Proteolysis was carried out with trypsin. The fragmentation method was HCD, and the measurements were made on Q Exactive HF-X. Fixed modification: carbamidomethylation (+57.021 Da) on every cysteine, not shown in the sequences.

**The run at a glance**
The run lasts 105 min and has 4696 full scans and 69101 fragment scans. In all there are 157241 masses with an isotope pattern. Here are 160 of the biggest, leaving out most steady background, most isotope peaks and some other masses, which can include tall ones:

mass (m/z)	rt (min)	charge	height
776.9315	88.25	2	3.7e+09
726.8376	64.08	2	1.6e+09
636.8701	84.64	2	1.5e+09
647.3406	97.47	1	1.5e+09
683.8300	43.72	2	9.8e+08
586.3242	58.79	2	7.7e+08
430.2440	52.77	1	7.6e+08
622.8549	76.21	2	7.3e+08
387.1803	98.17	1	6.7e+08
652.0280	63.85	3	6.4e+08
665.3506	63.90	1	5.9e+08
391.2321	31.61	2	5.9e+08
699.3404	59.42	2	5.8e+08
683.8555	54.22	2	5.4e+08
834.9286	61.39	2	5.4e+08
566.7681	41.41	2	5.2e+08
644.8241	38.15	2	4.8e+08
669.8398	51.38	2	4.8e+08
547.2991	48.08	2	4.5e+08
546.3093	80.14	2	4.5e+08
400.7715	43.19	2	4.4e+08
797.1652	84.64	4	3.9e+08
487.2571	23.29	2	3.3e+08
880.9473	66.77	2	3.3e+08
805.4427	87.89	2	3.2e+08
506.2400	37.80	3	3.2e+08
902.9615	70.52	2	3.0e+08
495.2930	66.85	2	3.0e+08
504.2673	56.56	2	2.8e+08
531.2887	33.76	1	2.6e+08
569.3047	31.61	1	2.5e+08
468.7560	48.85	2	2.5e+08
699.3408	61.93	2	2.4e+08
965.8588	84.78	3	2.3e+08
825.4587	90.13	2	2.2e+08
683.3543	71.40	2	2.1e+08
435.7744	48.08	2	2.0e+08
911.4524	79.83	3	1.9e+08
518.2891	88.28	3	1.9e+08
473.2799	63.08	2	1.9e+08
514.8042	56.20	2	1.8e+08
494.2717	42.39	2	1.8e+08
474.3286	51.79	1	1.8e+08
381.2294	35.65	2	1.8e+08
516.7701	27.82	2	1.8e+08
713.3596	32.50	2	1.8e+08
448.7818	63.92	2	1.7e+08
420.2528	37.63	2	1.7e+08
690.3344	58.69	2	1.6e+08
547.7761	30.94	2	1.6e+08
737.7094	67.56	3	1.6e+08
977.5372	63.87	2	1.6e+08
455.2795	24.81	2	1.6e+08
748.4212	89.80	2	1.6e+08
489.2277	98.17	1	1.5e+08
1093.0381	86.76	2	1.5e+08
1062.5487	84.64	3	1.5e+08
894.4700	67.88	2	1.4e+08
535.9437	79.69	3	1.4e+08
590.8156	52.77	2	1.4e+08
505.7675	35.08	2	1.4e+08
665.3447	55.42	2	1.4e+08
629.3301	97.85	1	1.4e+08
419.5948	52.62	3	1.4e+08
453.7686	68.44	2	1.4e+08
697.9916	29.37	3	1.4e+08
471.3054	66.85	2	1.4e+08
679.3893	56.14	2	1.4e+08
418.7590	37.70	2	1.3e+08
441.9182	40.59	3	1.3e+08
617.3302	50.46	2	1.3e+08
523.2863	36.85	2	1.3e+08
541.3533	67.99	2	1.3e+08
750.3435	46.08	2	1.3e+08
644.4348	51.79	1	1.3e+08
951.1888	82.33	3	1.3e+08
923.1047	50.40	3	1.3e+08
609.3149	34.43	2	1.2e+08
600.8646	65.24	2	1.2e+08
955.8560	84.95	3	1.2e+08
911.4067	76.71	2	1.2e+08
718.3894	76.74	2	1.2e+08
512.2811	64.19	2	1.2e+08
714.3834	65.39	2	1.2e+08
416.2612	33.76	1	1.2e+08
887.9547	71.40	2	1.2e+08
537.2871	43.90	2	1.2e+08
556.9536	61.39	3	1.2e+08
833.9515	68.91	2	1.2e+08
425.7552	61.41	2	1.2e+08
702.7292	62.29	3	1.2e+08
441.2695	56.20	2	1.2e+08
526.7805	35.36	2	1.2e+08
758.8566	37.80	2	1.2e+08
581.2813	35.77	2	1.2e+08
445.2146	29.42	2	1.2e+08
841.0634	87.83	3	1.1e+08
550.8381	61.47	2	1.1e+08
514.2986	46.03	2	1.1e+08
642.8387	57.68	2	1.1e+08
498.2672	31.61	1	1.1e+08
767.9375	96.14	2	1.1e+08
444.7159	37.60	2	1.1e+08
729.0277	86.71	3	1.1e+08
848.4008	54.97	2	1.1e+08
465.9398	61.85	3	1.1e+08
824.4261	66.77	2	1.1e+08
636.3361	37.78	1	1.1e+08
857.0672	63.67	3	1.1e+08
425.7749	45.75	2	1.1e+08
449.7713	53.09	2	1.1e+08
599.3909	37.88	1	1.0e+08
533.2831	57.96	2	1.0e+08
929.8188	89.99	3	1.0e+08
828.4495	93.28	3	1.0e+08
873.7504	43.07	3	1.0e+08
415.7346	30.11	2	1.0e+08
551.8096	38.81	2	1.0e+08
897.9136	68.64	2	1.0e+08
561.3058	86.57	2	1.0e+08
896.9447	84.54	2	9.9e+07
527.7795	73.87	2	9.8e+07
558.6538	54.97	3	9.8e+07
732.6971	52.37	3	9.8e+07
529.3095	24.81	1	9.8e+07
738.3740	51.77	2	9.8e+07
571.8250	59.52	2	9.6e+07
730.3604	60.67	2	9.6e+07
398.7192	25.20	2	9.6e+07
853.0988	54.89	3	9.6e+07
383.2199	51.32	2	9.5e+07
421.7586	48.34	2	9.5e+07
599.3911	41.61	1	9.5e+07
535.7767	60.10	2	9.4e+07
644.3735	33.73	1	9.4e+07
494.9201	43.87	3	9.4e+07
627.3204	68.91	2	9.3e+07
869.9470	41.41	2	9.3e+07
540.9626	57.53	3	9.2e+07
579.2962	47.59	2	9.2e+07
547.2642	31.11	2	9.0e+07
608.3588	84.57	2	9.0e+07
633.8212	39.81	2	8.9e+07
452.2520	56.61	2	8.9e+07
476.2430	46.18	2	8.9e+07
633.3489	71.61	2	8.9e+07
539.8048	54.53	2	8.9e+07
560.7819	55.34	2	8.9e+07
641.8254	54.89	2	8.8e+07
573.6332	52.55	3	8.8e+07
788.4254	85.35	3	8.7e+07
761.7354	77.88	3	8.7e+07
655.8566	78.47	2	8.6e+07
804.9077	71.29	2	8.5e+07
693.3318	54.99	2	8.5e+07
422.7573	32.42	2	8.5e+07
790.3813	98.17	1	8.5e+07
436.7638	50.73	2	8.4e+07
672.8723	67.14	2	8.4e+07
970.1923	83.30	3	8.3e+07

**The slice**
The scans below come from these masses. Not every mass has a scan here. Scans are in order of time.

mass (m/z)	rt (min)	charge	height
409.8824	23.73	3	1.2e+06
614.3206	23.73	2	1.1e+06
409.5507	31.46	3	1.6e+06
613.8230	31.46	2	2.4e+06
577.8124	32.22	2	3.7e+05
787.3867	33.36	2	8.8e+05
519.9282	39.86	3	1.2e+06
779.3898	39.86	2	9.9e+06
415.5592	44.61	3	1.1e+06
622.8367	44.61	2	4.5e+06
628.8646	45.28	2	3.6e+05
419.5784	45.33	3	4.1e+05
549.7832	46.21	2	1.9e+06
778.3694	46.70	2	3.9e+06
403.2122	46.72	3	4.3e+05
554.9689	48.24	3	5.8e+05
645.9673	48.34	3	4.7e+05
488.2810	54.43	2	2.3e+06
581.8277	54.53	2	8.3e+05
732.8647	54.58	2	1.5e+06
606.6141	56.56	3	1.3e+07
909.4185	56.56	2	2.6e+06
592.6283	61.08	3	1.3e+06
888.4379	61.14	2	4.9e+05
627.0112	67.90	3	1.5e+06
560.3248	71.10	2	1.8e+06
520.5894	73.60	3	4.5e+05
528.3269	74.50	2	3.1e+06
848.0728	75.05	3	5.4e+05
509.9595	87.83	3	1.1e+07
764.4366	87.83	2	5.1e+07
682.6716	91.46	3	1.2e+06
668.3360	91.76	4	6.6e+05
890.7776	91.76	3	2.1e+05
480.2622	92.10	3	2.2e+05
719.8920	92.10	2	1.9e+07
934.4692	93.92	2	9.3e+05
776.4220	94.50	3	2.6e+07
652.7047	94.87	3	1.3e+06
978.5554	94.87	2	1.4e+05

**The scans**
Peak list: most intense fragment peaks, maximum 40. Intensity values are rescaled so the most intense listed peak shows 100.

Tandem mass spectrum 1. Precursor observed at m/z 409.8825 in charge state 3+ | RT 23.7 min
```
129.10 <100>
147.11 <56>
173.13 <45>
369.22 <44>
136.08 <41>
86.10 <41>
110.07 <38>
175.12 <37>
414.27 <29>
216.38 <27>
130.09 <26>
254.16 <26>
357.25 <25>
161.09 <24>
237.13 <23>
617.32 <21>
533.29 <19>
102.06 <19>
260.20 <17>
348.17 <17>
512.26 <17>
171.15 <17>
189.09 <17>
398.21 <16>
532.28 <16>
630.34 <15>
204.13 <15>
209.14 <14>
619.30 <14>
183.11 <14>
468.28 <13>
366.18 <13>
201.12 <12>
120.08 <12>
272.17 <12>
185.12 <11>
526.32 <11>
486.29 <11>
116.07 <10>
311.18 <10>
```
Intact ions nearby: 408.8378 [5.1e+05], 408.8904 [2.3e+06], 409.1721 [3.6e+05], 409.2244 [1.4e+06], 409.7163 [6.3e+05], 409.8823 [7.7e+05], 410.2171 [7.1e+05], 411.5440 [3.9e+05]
Suggested sequence: RPGSDVEEPIK as its M+1 isotope
Confidence: 0.90
Fragment ions: 86.10 imm. L/I, 102.06 imm. E, 129.10 y1-H2O, 130.09 y1-NH3, 147.11 y1, 237.13 b2-NH3, 254.16 b2, 260.20 y2, 311.18 b3, 357.25 y3, 398.21 b4, 468.28 y4-H2O, 486.29 y4

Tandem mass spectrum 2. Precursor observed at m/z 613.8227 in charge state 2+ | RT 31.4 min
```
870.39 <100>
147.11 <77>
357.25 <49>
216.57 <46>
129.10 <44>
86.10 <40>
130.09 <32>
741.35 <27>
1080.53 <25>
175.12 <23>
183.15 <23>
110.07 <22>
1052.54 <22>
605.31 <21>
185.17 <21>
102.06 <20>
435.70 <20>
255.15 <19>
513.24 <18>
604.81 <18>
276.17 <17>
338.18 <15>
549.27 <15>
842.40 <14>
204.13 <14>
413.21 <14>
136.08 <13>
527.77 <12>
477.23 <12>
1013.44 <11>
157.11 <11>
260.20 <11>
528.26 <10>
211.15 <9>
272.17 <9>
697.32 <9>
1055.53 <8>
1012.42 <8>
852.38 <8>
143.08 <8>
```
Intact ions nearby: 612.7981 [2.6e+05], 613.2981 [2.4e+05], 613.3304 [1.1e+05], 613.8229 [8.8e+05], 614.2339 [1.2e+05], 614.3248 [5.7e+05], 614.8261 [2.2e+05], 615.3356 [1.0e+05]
Suggested sequence: RPGSDVEEPIK
Confidence: 0.99
Fragment ions: 86.10 imm. L/I, 102.06 imm. E, 129.10 y1-H2O, 130.09 y1-NH3, 147.11 y1, 183.15 internal PI-CO, 211.15 internal PI, 260.20 y2, 357.25 y3, 435.70 b8^2, 513.24 b5, 605.31 precursor-NH3^2, 741.35 b7, 842.40 a8, 852.38 b8-H2O, 870.39 b8, 1052.54 a10, 1080.53 b10

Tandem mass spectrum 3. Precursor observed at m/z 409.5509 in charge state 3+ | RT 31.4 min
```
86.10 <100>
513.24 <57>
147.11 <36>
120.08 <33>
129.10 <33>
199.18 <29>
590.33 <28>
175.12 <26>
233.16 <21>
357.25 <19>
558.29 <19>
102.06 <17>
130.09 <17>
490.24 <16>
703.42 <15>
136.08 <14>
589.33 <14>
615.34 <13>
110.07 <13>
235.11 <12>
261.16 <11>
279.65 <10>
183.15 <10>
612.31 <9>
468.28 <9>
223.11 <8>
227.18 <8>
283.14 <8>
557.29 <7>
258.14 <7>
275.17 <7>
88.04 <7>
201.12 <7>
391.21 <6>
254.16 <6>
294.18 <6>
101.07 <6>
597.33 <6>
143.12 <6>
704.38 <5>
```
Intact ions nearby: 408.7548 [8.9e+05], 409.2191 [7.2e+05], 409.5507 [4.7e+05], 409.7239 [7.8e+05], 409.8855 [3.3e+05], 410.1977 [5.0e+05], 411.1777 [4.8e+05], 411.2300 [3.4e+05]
The same neutral mass as scan 2, at another charge and at about the same time. The peaks in common include that scan's b5, y1 and y3.
Suggested sequence: RPGSDVEEPIK
Confidence: 0.99
Fragment ions: 86.10 imm. L/I, 88.04 imm. D, 102.06 imm. E, 129.10 y1-H2O, 130.09 y1-NH3, 147.11 y1, 254.16 b2, 357.25 y3, 468.28 y4-H2O, 513.24 b5, 597.33 y5-H2O, 612.31 b6, 615.34 y5

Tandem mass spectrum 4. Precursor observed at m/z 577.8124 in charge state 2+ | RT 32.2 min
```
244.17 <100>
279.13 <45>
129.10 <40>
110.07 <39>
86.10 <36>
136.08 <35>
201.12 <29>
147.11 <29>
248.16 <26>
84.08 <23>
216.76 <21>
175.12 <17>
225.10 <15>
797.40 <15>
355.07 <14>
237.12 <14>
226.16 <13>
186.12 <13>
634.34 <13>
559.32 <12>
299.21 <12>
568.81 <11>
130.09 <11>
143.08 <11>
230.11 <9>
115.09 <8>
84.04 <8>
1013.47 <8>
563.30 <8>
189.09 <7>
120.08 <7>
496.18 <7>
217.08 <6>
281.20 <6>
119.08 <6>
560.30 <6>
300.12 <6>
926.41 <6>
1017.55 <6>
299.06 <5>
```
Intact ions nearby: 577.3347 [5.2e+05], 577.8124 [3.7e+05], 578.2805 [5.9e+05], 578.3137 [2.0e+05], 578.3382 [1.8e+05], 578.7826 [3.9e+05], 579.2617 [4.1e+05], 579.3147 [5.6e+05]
Suggested sequence: HSLGQAVVDTK
Confidence: 0.75
Not ruled out: something unlisted 0.25
Fragment ions: 84.04 imm. Q-NH3, 84.08 imm. K-NH3, 86.10 imm. L/I, 110.07 imm. H, 129.10 y1-H2O, 130.09 y1-NH3, 147.11 y1, 225.10 b2, 248.16 y2, 568.81 precursor-H2O^2, 1017.55 y10

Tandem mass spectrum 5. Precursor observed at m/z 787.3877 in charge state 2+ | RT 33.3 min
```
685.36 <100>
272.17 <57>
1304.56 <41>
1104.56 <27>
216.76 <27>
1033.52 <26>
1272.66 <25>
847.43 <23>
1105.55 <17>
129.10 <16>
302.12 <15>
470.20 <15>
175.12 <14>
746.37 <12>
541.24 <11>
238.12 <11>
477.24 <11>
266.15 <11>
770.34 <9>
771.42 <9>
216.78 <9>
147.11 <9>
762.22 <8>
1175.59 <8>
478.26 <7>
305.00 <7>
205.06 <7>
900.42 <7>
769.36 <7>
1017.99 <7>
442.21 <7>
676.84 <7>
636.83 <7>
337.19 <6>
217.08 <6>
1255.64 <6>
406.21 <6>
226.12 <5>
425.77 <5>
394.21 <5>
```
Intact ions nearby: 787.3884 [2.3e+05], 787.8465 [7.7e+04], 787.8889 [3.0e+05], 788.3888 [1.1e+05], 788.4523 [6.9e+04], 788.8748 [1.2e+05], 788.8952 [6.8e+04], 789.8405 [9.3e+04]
Suggested sequence: M[Oxidation]GPPAASVTGQNSNVK
Confidence: 0.99
Fragment ions: 129.10 y1-H2O, 147.11 y1, 205.06 b2, 238.12 b3-CH4SO, 266.15 internal PPA, 302.12 b3, 337.19 internal PPAA, 406.21 b5-CH4SO, 442.21 a5, 470.20 b5, 477.24 b6-CH4SO, 541.24 b6, 636.83 y13^2, 676.84 y14-NH3^2, 685.36 y14^2, 746.37 y7, 847.43 y8, 1033.52 y10, 1104.56 y11, 1175.59 y12, 1272.66 y13

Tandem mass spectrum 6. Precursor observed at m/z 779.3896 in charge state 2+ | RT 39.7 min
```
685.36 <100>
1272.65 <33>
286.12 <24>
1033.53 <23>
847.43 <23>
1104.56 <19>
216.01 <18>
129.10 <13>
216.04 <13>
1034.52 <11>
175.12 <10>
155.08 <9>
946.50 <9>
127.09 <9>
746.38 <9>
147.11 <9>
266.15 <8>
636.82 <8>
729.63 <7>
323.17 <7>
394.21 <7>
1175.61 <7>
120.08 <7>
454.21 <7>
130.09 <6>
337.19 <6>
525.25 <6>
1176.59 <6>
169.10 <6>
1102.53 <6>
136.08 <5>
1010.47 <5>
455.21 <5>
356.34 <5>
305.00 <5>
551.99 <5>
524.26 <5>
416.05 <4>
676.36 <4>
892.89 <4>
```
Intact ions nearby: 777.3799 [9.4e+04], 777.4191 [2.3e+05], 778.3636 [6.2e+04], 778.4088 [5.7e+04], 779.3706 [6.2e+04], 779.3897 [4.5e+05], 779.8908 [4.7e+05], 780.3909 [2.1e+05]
Against scan 5, this peptide measures about 16.00 Da lighter. The peaks in common include that scan's y7, y8, y10, y11, y12, y13, y13^2 and y14^2. Shifted by that mass: that scan's b3 to 286.12, b5 to 454.21, b6 to 525.25.
Suggested sequence: MGPPAASVTGQNSNVK
Confidence: 0.99
Fragment ions: 127.09 internal GP-CO, 129.10 y1-H2O, 130.09 y1-NH3, 147.11 y1, 155.08 internal GP, 169.10 internal PA, 266.15 internal PPA, 286.12 b3, 323.17 internal GPPA, 337.19 internal PPAA, 454.21 b5, 525.25 b6, 636.82 y13^2, 676.36 y14-H2O^2, 685.36 y14^2, 746.38 y7, 847.43 y8, 946.50 y9, 1033.53 y10, 1104.56 y11, 1175.61 y12, 1272.65 y13

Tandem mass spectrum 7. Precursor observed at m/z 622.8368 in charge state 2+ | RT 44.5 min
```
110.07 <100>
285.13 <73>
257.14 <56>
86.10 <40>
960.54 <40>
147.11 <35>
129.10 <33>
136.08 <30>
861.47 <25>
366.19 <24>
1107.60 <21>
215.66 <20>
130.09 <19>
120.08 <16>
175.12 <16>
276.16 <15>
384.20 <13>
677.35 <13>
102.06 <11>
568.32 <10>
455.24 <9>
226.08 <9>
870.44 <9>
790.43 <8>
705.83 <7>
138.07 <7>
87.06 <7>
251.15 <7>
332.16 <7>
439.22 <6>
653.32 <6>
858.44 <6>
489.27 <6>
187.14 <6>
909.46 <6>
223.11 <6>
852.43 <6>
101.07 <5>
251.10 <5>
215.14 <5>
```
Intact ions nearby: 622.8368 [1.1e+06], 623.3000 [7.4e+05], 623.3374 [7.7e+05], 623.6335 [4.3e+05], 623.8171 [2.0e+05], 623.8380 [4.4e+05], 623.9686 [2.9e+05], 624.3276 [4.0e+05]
Suggested sequence: HFVALSTNVEK
Confidence: 0.99
Fragment ions: 86.10 imm. L/I, 87.06 imm. N, 102.06 imm. E, 110.07 imm. H, 120.08 imm. F, 129.10 y1-H2O, 130.09 y1-NH3, 147.11 y1, 257.14 a2, 276.16 y2, 285.13 b2, 366.19 b3-H2O, 384.20 b3, 455.24 b4, 489.27 y4, 568.32 b5, 677.35 y6, 790.43 y7, 852.43 b8-H2O, 861.47 y8, 870.44 b8, 960.54 y9, 1107.60 y10

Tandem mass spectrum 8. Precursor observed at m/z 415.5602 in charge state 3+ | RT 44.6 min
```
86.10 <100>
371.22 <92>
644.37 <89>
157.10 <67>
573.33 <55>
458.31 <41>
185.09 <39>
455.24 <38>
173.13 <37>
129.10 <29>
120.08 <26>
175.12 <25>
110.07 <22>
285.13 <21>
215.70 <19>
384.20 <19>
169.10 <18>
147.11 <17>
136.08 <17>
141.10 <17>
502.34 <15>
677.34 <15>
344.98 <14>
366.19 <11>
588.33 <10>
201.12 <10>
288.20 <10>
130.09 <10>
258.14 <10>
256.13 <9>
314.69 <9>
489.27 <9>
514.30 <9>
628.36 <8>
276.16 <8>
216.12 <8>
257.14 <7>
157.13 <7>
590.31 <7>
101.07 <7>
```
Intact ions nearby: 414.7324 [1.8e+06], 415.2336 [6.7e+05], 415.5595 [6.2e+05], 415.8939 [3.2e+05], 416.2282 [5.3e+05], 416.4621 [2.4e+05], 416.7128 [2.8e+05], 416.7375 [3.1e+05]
Same neutral mass as scan 7, in a different charge state and at about the same time. Recurring here: that scan's b2, b3, b4, y1, y2, y4 and y6.
Suggested sequence: HFVALSTNVEK
Confidence: 0.99
Fragment ions: 86.10 imm. L/I, 110.07 imm. H, 120.08 imm. F, 129.10 y1-H2O, 130.09 y1-NH3, 147.11 y1, 257.14 a2, 258.14 y2-H2O, 276.16 y2, 285.13 b2, 366.19 b3-H2O, 384.20 b3, 455.24 b4, 489.27 y4, 590.31 y5, 677.34 y6

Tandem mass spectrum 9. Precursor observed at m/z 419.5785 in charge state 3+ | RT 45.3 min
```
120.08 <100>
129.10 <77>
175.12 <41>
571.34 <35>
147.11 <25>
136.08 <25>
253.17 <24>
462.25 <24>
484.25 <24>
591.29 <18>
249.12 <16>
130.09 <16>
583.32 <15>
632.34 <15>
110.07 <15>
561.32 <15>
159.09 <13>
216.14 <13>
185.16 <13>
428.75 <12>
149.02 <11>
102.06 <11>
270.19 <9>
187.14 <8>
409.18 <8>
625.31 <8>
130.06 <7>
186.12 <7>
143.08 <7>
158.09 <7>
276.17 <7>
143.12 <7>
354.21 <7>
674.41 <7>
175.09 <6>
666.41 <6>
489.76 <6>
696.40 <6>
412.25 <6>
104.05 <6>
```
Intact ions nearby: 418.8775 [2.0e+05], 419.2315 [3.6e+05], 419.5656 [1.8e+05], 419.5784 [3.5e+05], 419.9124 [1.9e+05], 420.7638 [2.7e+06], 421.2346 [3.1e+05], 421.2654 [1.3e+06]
Suggested sequence: TRPEVLVDTVK
Confidence: 0.99
Fragment ions: 102.06 imm. E, 129.10 y1-H2O, 130.09 y1-NH3, 147.11 y1, 484.25 b4, 561.32 y5, 583.32 b5, 674.41 y6, 696.40 b6

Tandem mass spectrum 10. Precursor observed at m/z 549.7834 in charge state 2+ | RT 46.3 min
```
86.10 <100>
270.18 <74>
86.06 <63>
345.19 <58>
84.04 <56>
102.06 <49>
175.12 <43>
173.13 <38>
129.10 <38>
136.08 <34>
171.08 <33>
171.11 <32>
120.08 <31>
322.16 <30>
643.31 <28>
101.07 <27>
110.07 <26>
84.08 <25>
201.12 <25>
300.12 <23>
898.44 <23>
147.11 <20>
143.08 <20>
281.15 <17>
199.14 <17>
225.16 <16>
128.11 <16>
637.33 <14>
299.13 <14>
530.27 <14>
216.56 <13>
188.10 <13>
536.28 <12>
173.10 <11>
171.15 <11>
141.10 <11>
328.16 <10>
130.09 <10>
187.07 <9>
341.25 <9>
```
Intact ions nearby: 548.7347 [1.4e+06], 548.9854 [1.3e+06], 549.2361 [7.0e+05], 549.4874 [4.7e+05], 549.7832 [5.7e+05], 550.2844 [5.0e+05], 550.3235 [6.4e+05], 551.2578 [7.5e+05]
Suggested sequence: VTGGFTGFQGK
Confidence: 0.90
Fragment ions: 84.04 imm. Q-NH3, 84.08 imm. K-NH3, 101.07 imm. Q, 120.08 imm. F, 129.10 y1-H2O, 130.09 y1-NH3, 147.11 y1, 173.13 a2, 201.12 b2, 536.28 y5, 637.33 y6, 898.44 y9

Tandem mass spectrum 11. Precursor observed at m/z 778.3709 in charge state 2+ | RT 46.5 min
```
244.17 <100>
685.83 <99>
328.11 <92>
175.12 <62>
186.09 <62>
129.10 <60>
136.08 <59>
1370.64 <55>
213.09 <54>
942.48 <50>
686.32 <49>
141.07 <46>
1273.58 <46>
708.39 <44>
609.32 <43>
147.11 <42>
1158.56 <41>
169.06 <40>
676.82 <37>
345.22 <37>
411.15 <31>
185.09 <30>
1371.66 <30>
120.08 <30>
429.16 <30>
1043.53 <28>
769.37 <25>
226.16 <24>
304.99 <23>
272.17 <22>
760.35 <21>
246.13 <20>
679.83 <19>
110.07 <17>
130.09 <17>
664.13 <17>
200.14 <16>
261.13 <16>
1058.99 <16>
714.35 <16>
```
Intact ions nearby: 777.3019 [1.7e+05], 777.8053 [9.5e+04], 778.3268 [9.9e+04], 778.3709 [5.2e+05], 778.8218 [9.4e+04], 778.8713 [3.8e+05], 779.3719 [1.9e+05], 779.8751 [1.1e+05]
Suggested sequence: ANPDDTYAVTYTPK
Confidence: 0.99
Fragment ions: 129.10 y1-H2O, 130.09 y1-NH3, 136.08 imm. Y, 147.11 y1, 169.06 b2-NH3, 185.09 internal PD-CO, 186.09 b2, 213.09 internal PD, 226.16 y2-H2O, 244.17 y2, 328.11 internal PDD, 345.22 y3, 429.16 internal PDDT, 609.32 y5, 676.82 y12-H2O^2, 685.83 y12^2, 708.39 y6, 769.37 precursor-H2O^2, 942.48 y8, 1043.53 y9, 1158.56 y10, 1273.58 y11, 1370.64 y12

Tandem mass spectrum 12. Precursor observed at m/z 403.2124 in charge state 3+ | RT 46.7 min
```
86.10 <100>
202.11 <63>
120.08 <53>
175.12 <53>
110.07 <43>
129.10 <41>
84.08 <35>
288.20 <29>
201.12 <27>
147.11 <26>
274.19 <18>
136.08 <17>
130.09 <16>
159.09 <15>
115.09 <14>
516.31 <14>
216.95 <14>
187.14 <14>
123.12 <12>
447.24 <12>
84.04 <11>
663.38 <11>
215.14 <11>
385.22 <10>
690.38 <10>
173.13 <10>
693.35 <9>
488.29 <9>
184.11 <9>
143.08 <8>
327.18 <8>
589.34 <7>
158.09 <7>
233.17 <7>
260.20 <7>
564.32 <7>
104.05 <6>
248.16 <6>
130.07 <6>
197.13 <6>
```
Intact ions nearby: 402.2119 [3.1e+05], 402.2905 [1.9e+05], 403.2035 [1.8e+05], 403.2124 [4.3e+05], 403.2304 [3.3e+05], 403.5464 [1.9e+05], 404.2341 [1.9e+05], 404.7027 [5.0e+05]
Suggested sequence: DLHWSLHATK
Confidence: 0.60
Not ruled out: something unlisted 0.40
Fragment ions: 84.08 imm. K-NH3, 86.10 imm. L/I, 110.07 imm. H, 129.10 y1-H2O, 130.09 y1-NH3, 147.11 y1, 159.09 imm. W, 201.12 a2, 248.16 y2, 327.18 y8^3

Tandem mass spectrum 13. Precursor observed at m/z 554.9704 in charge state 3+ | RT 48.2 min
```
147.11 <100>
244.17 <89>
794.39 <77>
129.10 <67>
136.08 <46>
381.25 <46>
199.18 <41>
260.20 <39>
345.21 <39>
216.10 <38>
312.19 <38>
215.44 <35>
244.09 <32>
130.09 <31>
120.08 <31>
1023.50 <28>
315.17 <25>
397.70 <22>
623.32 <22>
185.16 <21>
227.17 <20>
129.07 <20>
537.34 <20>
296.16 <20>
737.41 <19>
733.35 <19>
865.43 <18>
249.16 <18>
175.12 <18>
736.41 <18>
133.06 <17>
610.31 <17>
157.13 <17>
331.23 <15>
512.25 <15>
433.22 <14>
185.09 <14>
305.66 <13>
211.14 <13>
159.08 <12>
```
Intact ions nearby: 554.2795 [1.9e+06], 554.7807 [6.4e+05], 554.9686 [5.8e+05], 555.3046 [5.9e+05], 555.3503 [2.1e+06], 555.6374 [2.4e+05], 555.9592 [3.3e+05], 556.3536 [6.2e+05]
Suggested sequence: LLSQVVSAAPSPHSNR
Confidence: 0.90
Fragment ions: 175.12 y1, 199.18 a2, 227.17 b2, 305.66 y5^2, 315.17 internal SQV, 397.70 y7^2, 433.22 y8^2, 512.25 y10^2, 610.31 y5, 794.39 y7, 865.43 y8, 1023.50 y10

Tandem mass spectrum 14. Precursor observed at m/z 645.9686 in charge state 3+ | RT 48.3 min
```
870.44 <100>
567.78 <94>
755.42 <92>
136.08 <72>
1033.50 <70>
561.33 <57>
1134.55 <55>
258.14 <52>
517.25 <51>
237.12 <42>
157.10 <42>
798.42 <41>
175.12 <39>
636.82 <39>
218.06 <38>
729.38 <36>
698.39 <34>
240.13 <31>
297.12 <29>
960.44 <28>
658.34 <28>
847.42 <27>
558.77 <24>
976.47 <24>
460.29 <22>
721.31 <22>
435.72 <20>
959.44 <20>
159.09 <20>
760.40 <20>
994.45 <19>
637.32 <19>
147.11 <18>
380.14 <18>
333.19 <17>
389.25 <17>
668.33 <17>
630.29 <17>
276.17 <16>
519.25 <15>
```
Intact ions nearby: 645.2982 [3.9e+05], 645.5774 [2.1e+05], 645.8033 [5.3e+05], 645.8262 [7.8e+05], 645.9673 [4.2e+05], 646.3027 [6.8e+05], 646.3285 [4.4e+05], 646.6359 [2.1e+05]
Suggested sequence: GHNGLTQYACDTGESVVK
Confidence: 0.35
Not ruled out: something unlisted 0.65
Fragment ions: 136.08 imm. Y, 147.11 y1, 561.33 y5, 994.45 y9

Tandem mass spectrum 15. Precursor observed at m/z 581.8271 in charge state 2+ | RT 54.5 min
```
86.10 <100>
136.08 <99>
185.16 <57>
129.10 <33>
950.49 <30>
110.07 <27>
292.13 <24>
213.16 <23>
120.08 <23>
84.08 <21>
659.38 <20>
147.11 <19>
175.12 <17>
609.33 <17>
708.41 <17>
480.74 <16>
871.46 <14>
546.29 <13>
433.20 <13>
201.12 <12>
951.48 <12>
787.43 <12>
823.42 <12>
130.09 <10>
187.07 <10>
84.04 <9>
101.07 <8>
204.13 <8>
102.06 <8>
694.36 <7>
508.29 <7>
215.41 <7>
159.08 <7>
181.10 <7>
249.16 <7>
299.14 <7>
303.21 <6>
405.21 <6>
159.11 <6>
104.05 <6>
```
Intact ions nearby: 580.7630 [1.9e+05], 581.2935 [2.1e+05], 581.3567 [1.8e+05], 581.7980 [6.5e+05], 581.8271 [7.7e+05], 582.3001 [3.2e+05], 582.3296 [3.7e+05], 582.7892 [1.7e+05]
Suggested sequence: VIYQIINGDK
Confidence: 0.98
Fragment ions: 84.04 imm. Q-NH3, 84.08 imm. K-NH3, 86.10 imm. L/I, 101.07 imm. Q, 129.10 y1-H2O, 130.09 y1-NH3, 136.08 imm. Y, 147.11 y1, 185.16 a2, 213.16 b2, 292.13 internal YQ, 405.21 internal IYQ, 433.20 y4, 546.29 y5, 659.38 y6, 787.43 y7, 950.49 y8

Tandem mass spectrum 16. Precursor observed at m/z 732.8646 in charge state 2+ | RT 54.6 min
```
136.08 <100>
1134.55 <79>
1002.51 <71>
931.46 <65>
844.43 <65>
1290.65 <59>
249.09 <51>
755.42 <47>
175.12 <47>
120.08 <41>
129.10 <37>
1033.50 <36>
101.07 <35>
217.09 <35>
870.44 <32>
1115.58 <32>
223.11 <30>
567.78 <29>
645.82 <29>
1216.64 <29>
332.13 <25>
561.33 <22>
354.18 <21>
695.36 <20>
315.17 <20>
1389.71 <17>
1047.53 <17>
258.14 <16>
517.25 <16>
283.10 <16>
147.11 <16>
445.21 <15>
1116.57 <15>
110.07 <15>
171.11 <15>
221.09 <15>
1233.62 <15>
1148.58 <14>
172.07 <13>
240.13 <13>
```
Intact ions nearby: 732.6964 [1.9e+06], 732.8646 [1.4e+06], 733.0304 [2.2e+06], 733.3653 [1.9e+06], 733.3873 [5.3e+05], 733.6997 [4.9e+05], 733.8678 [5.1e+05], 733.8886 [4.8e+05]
Suggested sequence: M[Oxidation]TTLASPQMVVDR
Confidence: 0.99
Fragment ions: 101.07 imm. Q, 175.12 y1, 221.09 a2, 249.09 b2, 332.13 b3-H2O, 445.21 b4-H2O, 844.43 y7, 931.46 y8, 1002.51 y9, 1115.58 y10, 1216.64 y11
Apparently also in the isolation window: YSQGNVSAVGVTYDGHTALTR [z=3] - 561.33 y5, 755.42 y7, 870.44 y8, 1134.55 y10, 1233.62 y11, 1290.65 y12, 1389.71 y13

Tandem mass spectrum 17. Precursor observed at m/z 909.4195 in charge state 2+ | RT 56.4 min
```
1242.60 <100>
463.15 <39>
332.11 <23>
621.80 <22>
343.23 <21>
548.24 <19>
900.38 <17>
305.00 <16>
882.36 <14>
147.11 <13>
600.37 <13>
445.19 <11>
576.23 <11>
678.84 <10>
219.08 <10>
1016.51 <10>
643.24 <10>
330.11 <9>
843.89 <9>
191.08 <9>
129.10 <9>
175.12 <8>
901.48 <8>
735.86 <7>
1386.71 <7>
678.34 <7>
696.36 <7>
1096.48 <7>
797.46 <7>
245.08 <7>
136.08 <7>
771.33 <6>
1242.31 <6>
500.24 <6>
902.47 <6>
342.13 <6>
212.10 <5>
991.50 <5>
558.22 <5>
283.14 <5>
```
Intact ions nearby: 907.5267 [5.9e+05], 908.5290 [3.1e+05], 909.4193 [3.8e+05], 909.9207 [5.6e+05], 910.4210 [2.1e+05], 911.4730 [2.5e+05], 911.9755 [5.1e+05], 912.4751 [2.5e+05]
Suggested sequence: MSEDLPEDWDKEPVK
Confidence: 0.99
Fragment ions: 129.10 y1-H2O, 147.11 y1, 191.08 a2, 219.08 b2, 245.08 internal ED, 330.11 b3-H2O, 332.11 internal SED, 342.13 internal PED, 343.23 y3, 445.19 internal SEDL, 463.15 b4, 500.24 y8-NH3^2, 548.24 a5, 558.22 b5-H2O, 576.23 b5, 600.37 y5, 621.80 y10^2, 643.24 internal PEDWD, 678.34 y11^2, 678.84 y11^2 isotope, 735.86 y12^2, 771.33 internal PEDWDK, 843.89 y14^2, 901.48 y7, 1016.51 y8, 1242.60 y10

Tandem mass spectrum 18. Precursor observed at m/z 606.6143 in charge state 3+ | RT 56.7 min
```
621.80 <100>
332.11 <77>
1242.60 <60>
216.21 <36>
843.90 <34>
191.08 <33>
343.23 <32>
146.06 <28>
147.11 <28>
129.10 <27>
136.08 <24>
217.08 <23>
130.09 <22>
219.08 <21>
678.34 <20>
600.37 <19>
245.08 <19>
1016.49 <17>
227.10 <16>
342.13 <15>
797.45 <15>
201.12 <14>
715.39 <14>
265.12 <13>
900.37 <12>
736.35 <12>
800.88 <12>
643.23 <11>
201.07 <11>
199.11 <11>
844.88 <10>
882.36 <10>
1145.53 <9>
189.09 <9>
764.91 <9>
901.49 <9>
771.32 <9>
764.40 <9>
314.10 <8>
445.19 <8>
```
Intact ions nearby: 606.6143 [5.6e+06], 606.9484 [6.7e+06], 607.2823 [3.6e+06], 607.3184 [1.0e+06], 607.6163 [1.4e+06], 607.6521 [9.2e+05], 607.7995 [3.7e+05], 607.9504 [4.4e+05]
The same neutral mass as scan 17, in a different charge state and at about the same time. Shared peaks include that scan's y3, y5, y7, y8, y10, y10^2, y11^2 and y14^2.
Suggested sequence: MSEDLPEDWDKEPVK
Confidence: 0.99
Fragment ions: 129.10 y1-H2O, 130.09 y1-NH3, 147.11 y1, 189.09 internal SE-CO, 191.08 a2, 199.11 internal PE-CO, 201.07 b2-H2O, 217.08 internal SE, 219.08 b2, 227.10 internal PE, 245.08 internal ED, 314.10 internal SED-H2O, 332.11 internal SED, 342.13 internal PED, 343.23 y3, 445.19 internal SEDL, 600.37 y5, 621.80 y10^2, 643.23 internal PEDWD, 678.34 y11^2, 715.39 y6, 843.90 y14^2, 901.49 y7, 1016.49 y8, 1145.53 y9, 1242.60 y10

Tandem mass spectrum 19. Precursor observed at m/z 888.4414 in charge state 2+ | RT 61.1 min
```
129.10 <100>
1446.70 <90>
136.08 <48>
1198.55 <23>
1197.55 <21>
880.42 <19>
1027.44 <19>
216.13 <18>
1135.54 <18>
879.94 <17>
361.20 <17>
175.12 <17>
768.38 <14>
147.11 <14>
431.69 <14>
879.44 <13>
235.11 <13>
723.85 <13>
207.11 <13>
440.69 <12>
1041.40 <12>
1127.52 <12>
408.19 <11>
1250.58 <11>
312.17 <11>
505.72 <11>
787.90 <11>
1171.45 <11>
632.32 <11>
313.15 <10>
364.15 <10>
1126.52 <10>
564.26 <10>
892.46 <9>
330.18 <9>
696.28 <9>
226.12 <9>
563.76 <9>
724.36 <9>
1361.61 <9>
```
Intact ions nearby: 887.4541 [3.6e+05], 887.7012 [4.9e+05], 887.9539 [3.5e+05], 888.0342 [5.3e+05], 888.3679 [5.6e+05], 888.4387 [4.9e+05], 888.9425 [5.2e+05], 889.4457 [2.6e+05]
Suggested sequence: NSKPAE[Methyl]NEFIAAEWR
Confidence: 0.85
Not ruled out: something unlisted 0.15
Fragment ions: 175.12 y1, 312.17 b3-H2O, 313.15 b3-NH3, 330.18 b3, 361.20 y2, 632.32 y5, 723.85 y12^2, 787.90 y13^2, 879.44 precursor-H2O^2, 879.94 precursor-H2O^2 isotope, 892.46 y7, 1135.54 y9, 1446.70 y12

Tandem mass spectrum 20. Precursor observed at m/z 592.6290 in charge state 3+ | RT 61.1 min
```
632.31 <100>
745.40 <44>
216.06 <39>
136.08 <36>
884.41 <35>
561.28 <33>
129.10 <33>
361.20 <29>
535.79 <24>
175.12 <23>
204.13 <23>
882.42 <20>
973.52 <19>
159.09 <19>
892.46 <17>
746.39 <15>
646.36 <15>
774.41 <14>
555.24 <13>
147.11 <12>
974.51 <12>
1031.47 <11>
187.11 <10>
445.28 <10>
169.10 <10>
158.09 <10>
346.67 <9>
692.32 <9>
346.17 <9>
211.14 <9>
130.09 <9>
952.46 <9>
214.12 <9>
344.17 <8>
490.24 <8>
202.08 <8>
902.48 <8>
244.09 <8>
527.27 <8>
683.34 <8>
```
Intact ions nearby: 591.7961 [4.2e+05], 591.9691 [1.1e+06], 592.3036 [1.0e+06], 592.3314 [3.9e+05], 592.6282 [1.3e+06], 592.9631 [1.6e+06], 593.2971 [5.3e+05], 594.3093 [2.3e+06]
Suggested sequence: NSKPAE[Methyl]NEFIAAEWR
Confidence: 0.40
Not ruled out: NSKPAENE[Methyl]FIAAEWR 0.40; NSK[Methyl]PAENEFIAAEWR 0.05; something unlisted 0.15
The doubt is over which residue is modified.
Fragment ions, assuming the first: 158.09 y1-NH3, 159.09 imm. W, 169.10 internal PA, 175.12 y1, 202.08 b2, 214.12 b4^2, 244.09 internal NE, 344.17 y2-NH3, 361.20 y2, 490.24 y3, 561.28 y4, 632.31 y5, 745.40 y6, 884.41 b8, 892.46 y7, 1031.47 b9

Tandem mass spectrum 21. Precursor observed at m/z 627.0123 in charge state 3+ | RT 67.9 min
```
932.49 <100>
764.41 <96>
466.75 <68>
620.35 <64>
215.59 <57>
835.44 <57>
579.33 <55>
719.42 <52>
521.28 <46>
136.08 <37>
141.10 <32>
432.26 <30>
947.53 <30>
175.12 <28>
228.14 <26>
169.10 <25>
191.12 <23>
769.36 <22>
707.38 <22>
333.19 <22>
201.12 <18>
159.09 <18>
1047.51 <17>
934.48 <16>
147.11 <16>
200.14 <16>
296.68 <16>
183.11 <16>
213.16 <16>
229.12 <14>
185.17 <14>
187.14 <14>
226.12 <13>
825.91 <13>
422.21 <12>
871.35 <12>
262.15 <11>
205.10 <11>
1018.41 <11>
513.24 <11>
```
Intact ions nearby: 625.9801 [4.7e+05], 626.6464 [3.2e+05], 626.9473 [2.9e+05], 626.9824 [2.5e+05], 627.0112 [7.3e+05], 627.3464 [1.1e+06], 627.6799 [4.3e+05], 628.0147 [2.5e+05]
Suggested sequence: LGHNVVVLDPAGQFVASR
Confidence: 0.99
Fragment ions: 141.10 internal PA-CO, 169.10 internal PA, 175.12 y1, 185.17 internal VL-CO, 201.12 internal LD-CO, 213.16 internal VL, 226.12 internal PAG, 229.12 internal LD, 262.15 y2, 333.19 y3, 422.21 b4, 432.26 y4, 466.75 y9^2, 521.28 b5, 579.33 y5, 620.35 b6, 707.38 y6, 719.42 b7, 764.41 y7, 835.44 y8, 932.49 y9, 947.53 b9

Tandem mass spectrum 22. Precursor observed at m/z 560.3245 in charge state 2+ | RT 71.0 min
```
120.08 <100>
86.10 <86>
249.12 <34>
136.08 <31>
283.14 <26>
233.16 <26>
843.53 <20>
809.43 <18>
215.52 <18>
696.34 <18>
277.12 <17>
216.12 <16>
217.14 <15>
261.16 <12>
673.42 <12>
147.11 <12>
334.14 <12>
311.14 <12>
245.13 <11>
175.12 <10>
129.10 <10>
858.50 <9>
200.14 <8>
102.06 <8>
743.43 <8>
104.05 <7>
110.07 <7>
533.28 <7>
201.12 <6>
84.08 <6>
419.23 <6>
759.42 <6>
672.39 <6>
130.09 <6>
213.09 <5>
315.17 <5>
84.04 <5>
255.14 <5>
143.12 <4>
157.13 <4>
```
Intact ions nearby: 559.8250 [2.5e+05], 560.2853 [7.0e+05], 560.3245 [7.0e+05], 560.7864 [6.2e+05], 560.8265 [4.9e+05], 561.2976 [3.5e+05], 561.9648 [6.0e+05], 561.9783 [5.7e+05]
Suggested sequence: FEGILSNIVK
Confidence: 0.70
Not ruled out: something unlisted 0.30
Fragment ions: 84.04 imm. E-H2O, 84.08 imm. K-NH3, 86.10 imm. L/I, 102.06 imm. E, 120.08 imm. F, 129.10 y1-H2O, 130.09 y1-NH3, 147.11 y1, 201.12 internal LS, 249.12 a2, 277.12 b2, 315.17 internal LSN, 334.14 b3, 673.42 y6, 843.53 y8

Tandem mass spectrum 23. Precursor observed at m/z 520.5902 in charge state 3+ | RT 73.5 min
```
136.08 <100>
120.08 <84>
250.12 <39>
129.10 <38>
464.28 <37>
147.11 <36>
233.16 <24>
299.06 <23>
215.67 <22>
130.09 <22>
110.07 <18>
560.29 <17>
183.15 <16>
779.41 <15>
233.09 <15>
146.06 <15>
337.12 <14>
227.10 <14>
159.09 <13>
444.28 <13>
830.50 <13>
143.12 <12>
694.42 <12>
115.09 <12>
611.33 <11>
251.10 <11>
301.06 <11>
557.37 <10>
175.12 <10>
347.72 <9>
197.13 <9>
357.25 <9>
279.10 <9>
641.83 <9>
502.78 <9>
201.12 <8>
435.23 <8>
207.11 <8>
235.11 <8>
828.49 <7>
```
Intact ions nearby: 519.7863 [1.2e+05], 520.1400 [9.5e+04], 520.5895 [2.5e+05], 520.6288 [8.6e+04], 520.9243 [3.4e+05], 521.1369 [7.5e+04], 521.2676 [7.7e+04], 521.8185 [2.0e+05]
Suggested sequence: NYYDYFHLSPIK
Confidence: 0.99
Fragment ions: 110.07 imm. H, 120.08 imm. F, 129.10 y1-H2O, 130.09 y1-NH3, 136.08 imm. Y, 147.11 y1, 201.12 internal LS, 250.12 a2, 279.10 internal YD, 347.72 y6^2, 357.25 y3, 435.23 internal HLSP, 444.28 y4, 502.78 y8^2, 557.37 y5, 560.29 y9^2, 641.83 y10^2, 694.42 y6

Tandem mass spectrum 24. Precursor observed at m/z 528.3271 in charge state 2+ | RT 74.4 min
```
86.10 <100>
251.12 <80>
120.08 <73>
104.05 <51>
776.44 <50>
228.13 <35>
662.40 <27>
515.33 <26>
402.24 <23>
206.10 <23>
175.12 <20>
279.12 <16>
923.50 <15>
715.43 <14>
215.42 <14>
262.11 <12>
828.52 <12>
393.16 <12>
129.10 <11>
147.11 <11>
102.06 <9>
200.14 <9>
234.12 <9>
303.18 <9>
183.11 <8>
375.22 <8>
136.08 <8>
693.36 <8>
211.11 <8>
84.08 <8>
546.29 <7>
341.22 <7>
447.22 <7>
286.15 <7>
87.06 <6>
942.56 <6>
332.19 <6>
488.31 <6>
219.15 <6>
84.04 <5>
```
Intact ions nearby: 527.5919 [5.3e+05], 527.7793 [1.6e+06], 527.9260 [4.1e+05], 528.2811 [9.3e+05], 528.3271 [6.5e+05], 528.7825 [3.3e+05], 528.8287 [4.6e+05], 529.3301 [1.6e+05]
Suggested sequence: INLGGIILDK
Confidence: 0.85
Not ruled out: NILNIIIDK 0.10
Different peptides fit this precursor.
Fragment ions, assuming the first: 84.08 imm. K-NH3, 86.10 imm. L/I, 87.06 imm. N, 129.10 y1-H2O, 147.11 y1, 200.14 a2, 211.11 b2-NH3, 228.13 b2, 341.22 b3, 375.22 y3, 488.31 y4, 715.43 y7, 828.52 y8, 942.56 y9

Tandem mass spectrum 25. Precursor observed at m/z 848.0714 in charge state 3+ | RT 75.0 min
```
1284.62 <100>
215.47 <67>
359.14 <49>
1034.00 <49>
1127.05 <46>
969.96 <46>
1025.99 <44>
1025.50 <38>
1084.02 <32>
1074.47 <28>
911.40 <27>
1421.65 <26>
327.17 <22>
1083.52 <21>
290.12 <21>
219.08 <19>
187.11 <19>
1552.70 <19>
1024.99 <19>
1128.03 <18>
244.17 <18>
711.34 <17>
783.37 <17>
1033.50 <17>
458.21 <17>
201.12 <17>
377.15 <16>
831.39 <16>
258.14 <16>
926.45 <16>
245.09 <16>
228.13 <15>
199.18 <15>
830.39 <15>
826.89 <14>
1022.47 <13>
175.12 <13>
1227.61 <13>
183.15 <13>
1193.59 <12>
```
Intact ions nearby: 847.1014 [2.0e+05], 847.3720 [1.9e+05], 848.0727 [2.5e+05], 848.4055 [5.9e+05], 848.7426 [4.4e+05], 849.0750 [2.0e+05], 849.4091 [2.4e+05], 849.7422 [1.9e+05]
Suggested sequence: SAMSVQSSLVMHPIYSFGSEEQK
Confidence: 0.90
Fragment ions: 187.11 internal SV, 201.12 internal SL, 219.08 internal MS, 228.13 internal VQ, 258.14 y2-NH3, 290.12 b3, 359.14 b4-H2O, 377.15 b4, 458.21 b5-H2O, 711.34 y12^2, 911.40 y8, 926.45 y16^2, 969.96 y17^2, 1024.99 y18-H2O^2, 1025.50 y18-NH3^2, 1034.00 y18^2, 1074.47 y9, 1083.52 y19^2, 1084.02 y19^2 isotope, 1127.05 y20^2, 1284.62 y11, 1421.65 y12, 1552.70 y13

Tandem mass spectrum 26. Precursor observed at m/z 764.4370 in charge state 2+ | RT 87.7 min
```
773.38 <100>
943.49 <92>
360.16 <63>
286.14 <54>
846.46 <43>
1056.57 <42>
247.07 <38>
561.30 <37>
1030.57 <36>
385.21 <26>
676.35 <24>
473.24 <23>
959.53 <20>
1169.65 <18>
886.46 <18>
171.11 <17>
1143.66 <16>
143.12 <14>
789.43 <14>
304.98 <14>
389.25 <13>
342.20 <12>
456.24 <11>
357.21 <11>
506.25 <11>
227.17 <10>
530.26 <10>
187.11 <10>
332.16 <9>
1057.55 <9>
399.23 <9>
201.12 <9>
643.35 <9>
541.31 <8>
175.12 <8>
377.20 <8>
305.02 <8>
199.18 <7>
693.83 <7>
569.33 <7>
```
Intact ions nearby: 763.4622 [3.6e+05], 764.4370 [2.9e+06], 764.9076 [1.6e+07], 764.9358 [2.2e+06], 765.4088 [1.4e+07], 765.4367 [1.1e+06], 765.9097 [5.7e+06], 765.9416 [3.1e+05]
Suggested sequence: unknown

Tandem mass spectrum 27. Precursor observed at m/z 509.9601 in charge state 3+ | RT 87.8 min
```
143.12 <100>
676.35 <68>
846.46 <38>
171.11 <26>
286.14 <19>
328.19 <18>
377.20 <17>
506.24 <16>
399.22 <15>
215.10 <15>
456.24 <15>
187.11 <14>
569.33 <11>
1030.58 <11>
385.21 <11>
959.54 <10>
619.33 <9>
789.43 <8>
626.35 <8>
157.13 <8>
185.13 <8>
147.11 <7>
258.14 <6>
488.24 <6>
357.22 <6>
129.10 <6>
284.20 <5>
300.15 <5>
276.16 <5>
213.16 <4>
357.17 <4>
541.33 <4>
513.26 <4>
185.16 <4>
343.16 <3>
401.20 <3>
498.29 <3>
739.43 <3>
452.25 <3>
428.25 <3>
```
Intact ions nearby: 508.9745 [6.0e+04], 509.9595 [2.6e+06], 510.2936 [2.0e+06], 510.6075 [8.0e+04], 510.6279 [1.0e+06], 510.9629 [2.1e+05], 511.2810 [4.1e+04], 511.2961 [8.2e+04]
Suggested sequence: no confident match

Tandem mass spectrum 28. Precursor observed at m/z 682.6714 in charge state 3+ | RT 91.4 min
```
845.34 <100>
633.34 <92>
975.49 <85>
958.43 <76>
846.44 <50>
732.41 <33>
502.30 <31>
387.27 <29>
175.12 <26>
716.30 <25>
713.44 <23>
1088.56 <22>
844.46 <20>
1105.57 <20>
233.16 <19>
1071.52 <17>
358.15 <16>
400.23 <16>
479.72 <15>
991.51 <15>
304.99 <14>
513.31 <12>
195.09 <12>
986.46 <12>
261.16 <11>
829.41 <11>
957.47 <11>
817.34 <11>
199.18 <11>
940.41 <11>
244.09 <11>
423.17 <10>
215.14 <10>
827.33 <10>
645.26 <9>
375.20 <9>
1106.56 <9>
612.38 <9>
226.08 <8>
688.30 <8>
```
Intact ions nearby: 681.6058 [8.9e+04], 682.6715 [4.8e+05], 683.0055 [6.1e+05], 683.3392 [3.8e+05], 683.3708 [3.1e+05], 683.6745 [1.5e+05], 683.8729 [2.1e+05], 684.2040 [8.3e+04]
Suggested sequence: GHYTEGAELIENVMD[Methyl]VVR
Confidence: 0.80
Not ruled out: something unlisted 0.20
Fragment ions: 175.12 y1, 195.09 b2, 226.08 internal EN-H2O, 244.09 internal EN, 358.15 b3, 423.17 b8^2, 479.72 b9^2, 502.30 y4, 633.34 y5, 645.26 b6, 688.30 a7, 716.30 b7, 732.41 y6, 827.33 b8-H2O, 845.34 b8, 846.44 y7, 940.41 b9-H2O, 957.47 y8-H2O, 958.43 b9, 975.49 y8, 986.46 y17-NH3^2, 1071.52 b10

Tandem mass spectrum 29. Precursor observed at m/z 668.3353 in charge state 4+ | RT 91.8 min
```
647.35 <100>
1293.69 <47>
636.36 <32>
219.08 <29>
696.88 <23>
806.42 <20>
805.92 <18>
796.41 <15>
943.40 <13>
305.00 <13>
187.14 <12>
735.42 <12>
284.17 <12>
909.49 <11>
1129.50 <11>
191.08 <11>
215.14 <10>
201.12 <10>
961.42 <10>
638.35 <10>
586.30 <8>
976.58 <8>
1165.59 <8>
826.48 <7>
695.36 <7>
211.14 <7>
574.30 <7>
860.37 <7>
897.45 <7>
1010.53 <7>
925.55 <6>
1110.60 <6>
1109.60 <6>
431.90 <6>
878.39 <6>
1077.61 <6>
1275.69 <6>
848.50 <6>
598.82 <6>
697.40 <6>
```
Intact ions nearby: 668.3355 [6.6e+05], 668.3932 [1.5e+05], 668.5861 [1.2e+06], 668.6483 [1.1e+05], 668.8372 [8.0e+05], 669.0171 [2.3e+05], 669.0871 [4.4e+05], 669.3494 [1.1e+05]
Suggested sequence: LTGAGWGGCTVSMVPSSLLHDFLHK
Confidence: 0.99
Fragment ions: 187.14 a2, 191.08 internal SM-CO, 201.12 internal TV, 215.14 b2, 219.08 internal SM, 284.17 y2, 431.90 y11^3, 586.30 b6, 598.82 y10^2, 647.35 y11^2, 696.88 y12^2, 796.41 y6, 805.92 y14^2, 806.42 y14^2 isotope, 860.37 b9, 909.49 y7, 943.40 b10-H2O, 961.42 b10, 1109.60 y9, 1110.60 y9 isotope, 1129.50 b12-H2O, 1293.69 y11

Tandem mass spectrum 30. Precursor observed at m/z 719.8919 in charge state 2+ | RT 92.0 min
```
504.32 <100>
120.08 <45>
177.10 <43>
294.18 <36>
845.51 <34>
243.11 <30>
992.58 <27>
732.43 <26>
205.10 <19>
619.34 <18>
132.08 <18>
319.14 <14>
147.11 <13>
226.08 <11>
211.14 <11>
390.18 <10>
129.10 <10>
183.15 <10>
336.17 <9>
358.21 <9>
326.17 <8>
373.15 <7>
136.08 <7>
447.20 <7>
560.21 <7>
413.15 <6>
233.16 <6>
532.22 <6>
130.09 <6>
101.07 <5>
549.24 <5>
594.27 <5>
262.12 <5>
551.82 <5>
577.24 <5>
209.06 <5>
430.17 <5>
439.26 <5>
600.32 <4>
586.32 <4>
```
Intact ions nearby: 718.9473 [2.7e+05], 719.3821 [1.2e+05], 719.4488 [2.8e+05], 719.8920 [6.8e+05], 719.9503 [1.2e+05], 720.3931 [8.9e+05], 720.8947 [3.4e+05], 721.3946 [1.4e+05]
Suggested sequence: GFNQFILDPIFK
Confidence: 0.99
Fragment ions: 101.07 imm. Q, 120.08 imm. F, 129.10 y1-H2O, 130.09 y1-NH3, 147.11 y1, 177.10 a2, 183.15 internal PI-CO, 205.10 b2, 211.14 internal PI, 243.11 internal NQ, 262.12 internal FN, 294.18 y2, 319.14 b3, 326.17 internal LDP, 358.21 internal PIF, 390.18 internal FNQ, 430.17 b4-NH3, 439.26 internal ILDP, 447.20 b4, 504.32 y4, 551.82 y9-H2O^2, 577.24 b5-NH3, 594.27 b5, 619.34 y5, 732.43 y6, 845.51 y7, 992.58 y8

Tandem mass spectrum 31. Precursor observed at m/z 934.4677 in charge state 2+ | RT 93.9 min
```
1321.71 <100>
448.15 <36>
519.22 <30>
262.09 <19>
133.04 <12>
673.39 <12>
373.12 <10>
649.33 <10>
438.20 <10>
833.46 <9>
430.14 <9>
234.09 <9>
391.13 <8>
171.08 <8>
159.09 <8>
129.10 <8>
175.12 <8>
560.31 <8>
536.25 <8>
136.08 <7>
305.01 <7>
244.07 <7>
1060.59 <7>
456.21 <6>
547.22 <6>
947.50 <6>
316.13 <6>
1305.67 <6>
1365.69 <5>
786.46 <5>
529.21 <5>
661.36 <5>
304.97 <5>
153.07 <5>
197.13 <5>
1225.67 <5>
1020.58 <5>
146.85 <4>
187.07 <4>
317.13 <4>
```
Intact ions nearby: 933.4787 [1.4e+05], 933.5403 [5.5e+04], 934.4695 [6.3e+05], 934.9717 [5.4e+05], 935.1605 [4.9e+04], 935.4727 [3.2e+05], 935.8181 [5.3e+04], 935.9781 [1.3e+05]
Suggested sequence: no reliable match

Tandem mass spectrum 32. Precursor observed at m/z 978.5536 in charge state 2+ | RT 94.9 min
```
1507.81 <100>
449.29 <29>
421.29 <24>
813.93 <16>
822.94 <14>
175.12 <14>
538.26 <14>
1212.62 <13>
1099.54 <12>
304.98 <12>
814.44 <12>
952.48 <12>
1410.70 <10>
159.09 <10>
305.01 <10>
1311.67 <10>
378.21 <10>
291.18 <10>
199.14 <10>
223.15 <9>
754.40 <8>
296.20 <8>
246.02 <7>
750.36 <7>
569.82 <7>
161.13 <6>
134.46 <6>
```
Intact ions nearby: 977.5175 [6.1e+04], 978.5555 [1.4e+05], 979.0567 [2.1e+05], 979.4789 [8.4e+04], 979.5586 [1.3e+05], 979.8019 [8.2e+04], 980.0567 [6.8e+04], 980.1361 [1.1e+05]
Suggested sequence: VVIHPVVLFSIVDSFER
Confidence: 0.99
Fragment ions: 175.12 y1, 199.14 b2, 296.20 internal PVV, 421.29 a4, 449.29 b4, 538.26 y4, 754.40 y13^2, 813.93 y14-H2O^2, 814.44 y14-NH3^2, 822.94 y14^2, 952.48 y8, 1099.54 y9, 1212.62 y10, 1311.67 y11, 1507.81 y13

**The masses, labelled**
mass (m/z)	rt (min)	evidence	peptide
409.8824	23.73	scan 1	RPGSDVEEPIK as its M+1 isotope
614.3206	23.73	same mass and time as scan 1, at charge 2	RPGSDVEEPIK as its M+1 isotope
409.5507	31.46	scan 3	RPGSDVEEPIK
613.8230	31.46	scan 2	RPGSDVEEPIK
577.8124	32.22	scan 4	HSLGQAVVDTK (uncertain)
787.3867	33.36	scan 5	M[Oxidation]GPPAASVTGQNSNVK
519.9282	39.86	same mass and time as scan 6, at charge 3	MGPPAASVTGQNSNVK
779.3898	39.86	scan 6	MGPPAASVTGQNSNVK
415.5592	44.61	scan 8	HFVALSTNVEK
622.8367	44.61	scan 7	HFVALSTNVEK
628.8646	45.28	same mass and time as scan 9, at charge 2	TRPEVLVDTVK
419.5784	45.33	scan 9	TRPEVLVDTVK
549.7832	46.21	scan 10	VTGGFTGFQGK
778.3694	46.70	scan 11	ANPDDTYAVTYTPK
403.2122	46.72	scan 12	DLHWSLHATK (uncertain)
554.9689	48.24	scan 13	LLSQVVSAAPSPHSNR
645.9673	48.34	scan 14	GHNGLTQYACDTGESVVK (only a guess)
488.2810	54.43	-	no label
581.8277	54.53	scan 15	VIYQIINGDK
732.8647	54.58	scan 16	M[Oxidation]TTLASPQMVVDR
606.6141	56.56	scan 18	MSEDLPEDWDKEPVK
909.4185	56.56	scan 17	MSEDLPEDWDKEPVK
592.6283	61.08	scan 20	NSKPAE[Methyl]NEFIAAEWR (site uncertain)
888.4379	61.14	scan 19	NSKPAE[Methyl]NEFIAAEWR
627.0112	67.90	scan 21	LGHNVVVLDPAGQFVASR
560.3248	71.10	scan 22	FEGILSNIVK (uncertain)
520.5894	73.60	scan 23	NYYDYFHLSPIK
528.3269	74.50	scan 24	INLGGIILDK
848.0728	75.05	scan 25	SAMSVQSSLVMHPIYSFGSEEQK
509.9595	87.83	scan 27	no label
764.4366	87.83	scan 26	no label
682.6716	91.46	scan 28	GHYTEGAELIENVMD[Methyl]VVR (uncertain)
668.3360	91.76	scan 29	LTGAGWGGCTVSMVPSSLLHDFLHK
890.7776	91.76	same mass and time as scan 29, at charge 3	LTGAGWGGCTVSMVPSSLLHDFLHK
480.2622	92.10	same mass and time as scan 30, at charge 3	GFNQFILDPIFK
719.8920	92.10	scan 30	GFNQFILDPIFK
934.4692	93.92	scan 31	no label
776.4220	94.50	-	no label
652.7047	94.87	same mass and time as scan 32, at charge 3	VVIHPVVLFSIVDSFER
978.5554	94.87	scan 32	VVIHPVVLFSIVDSFER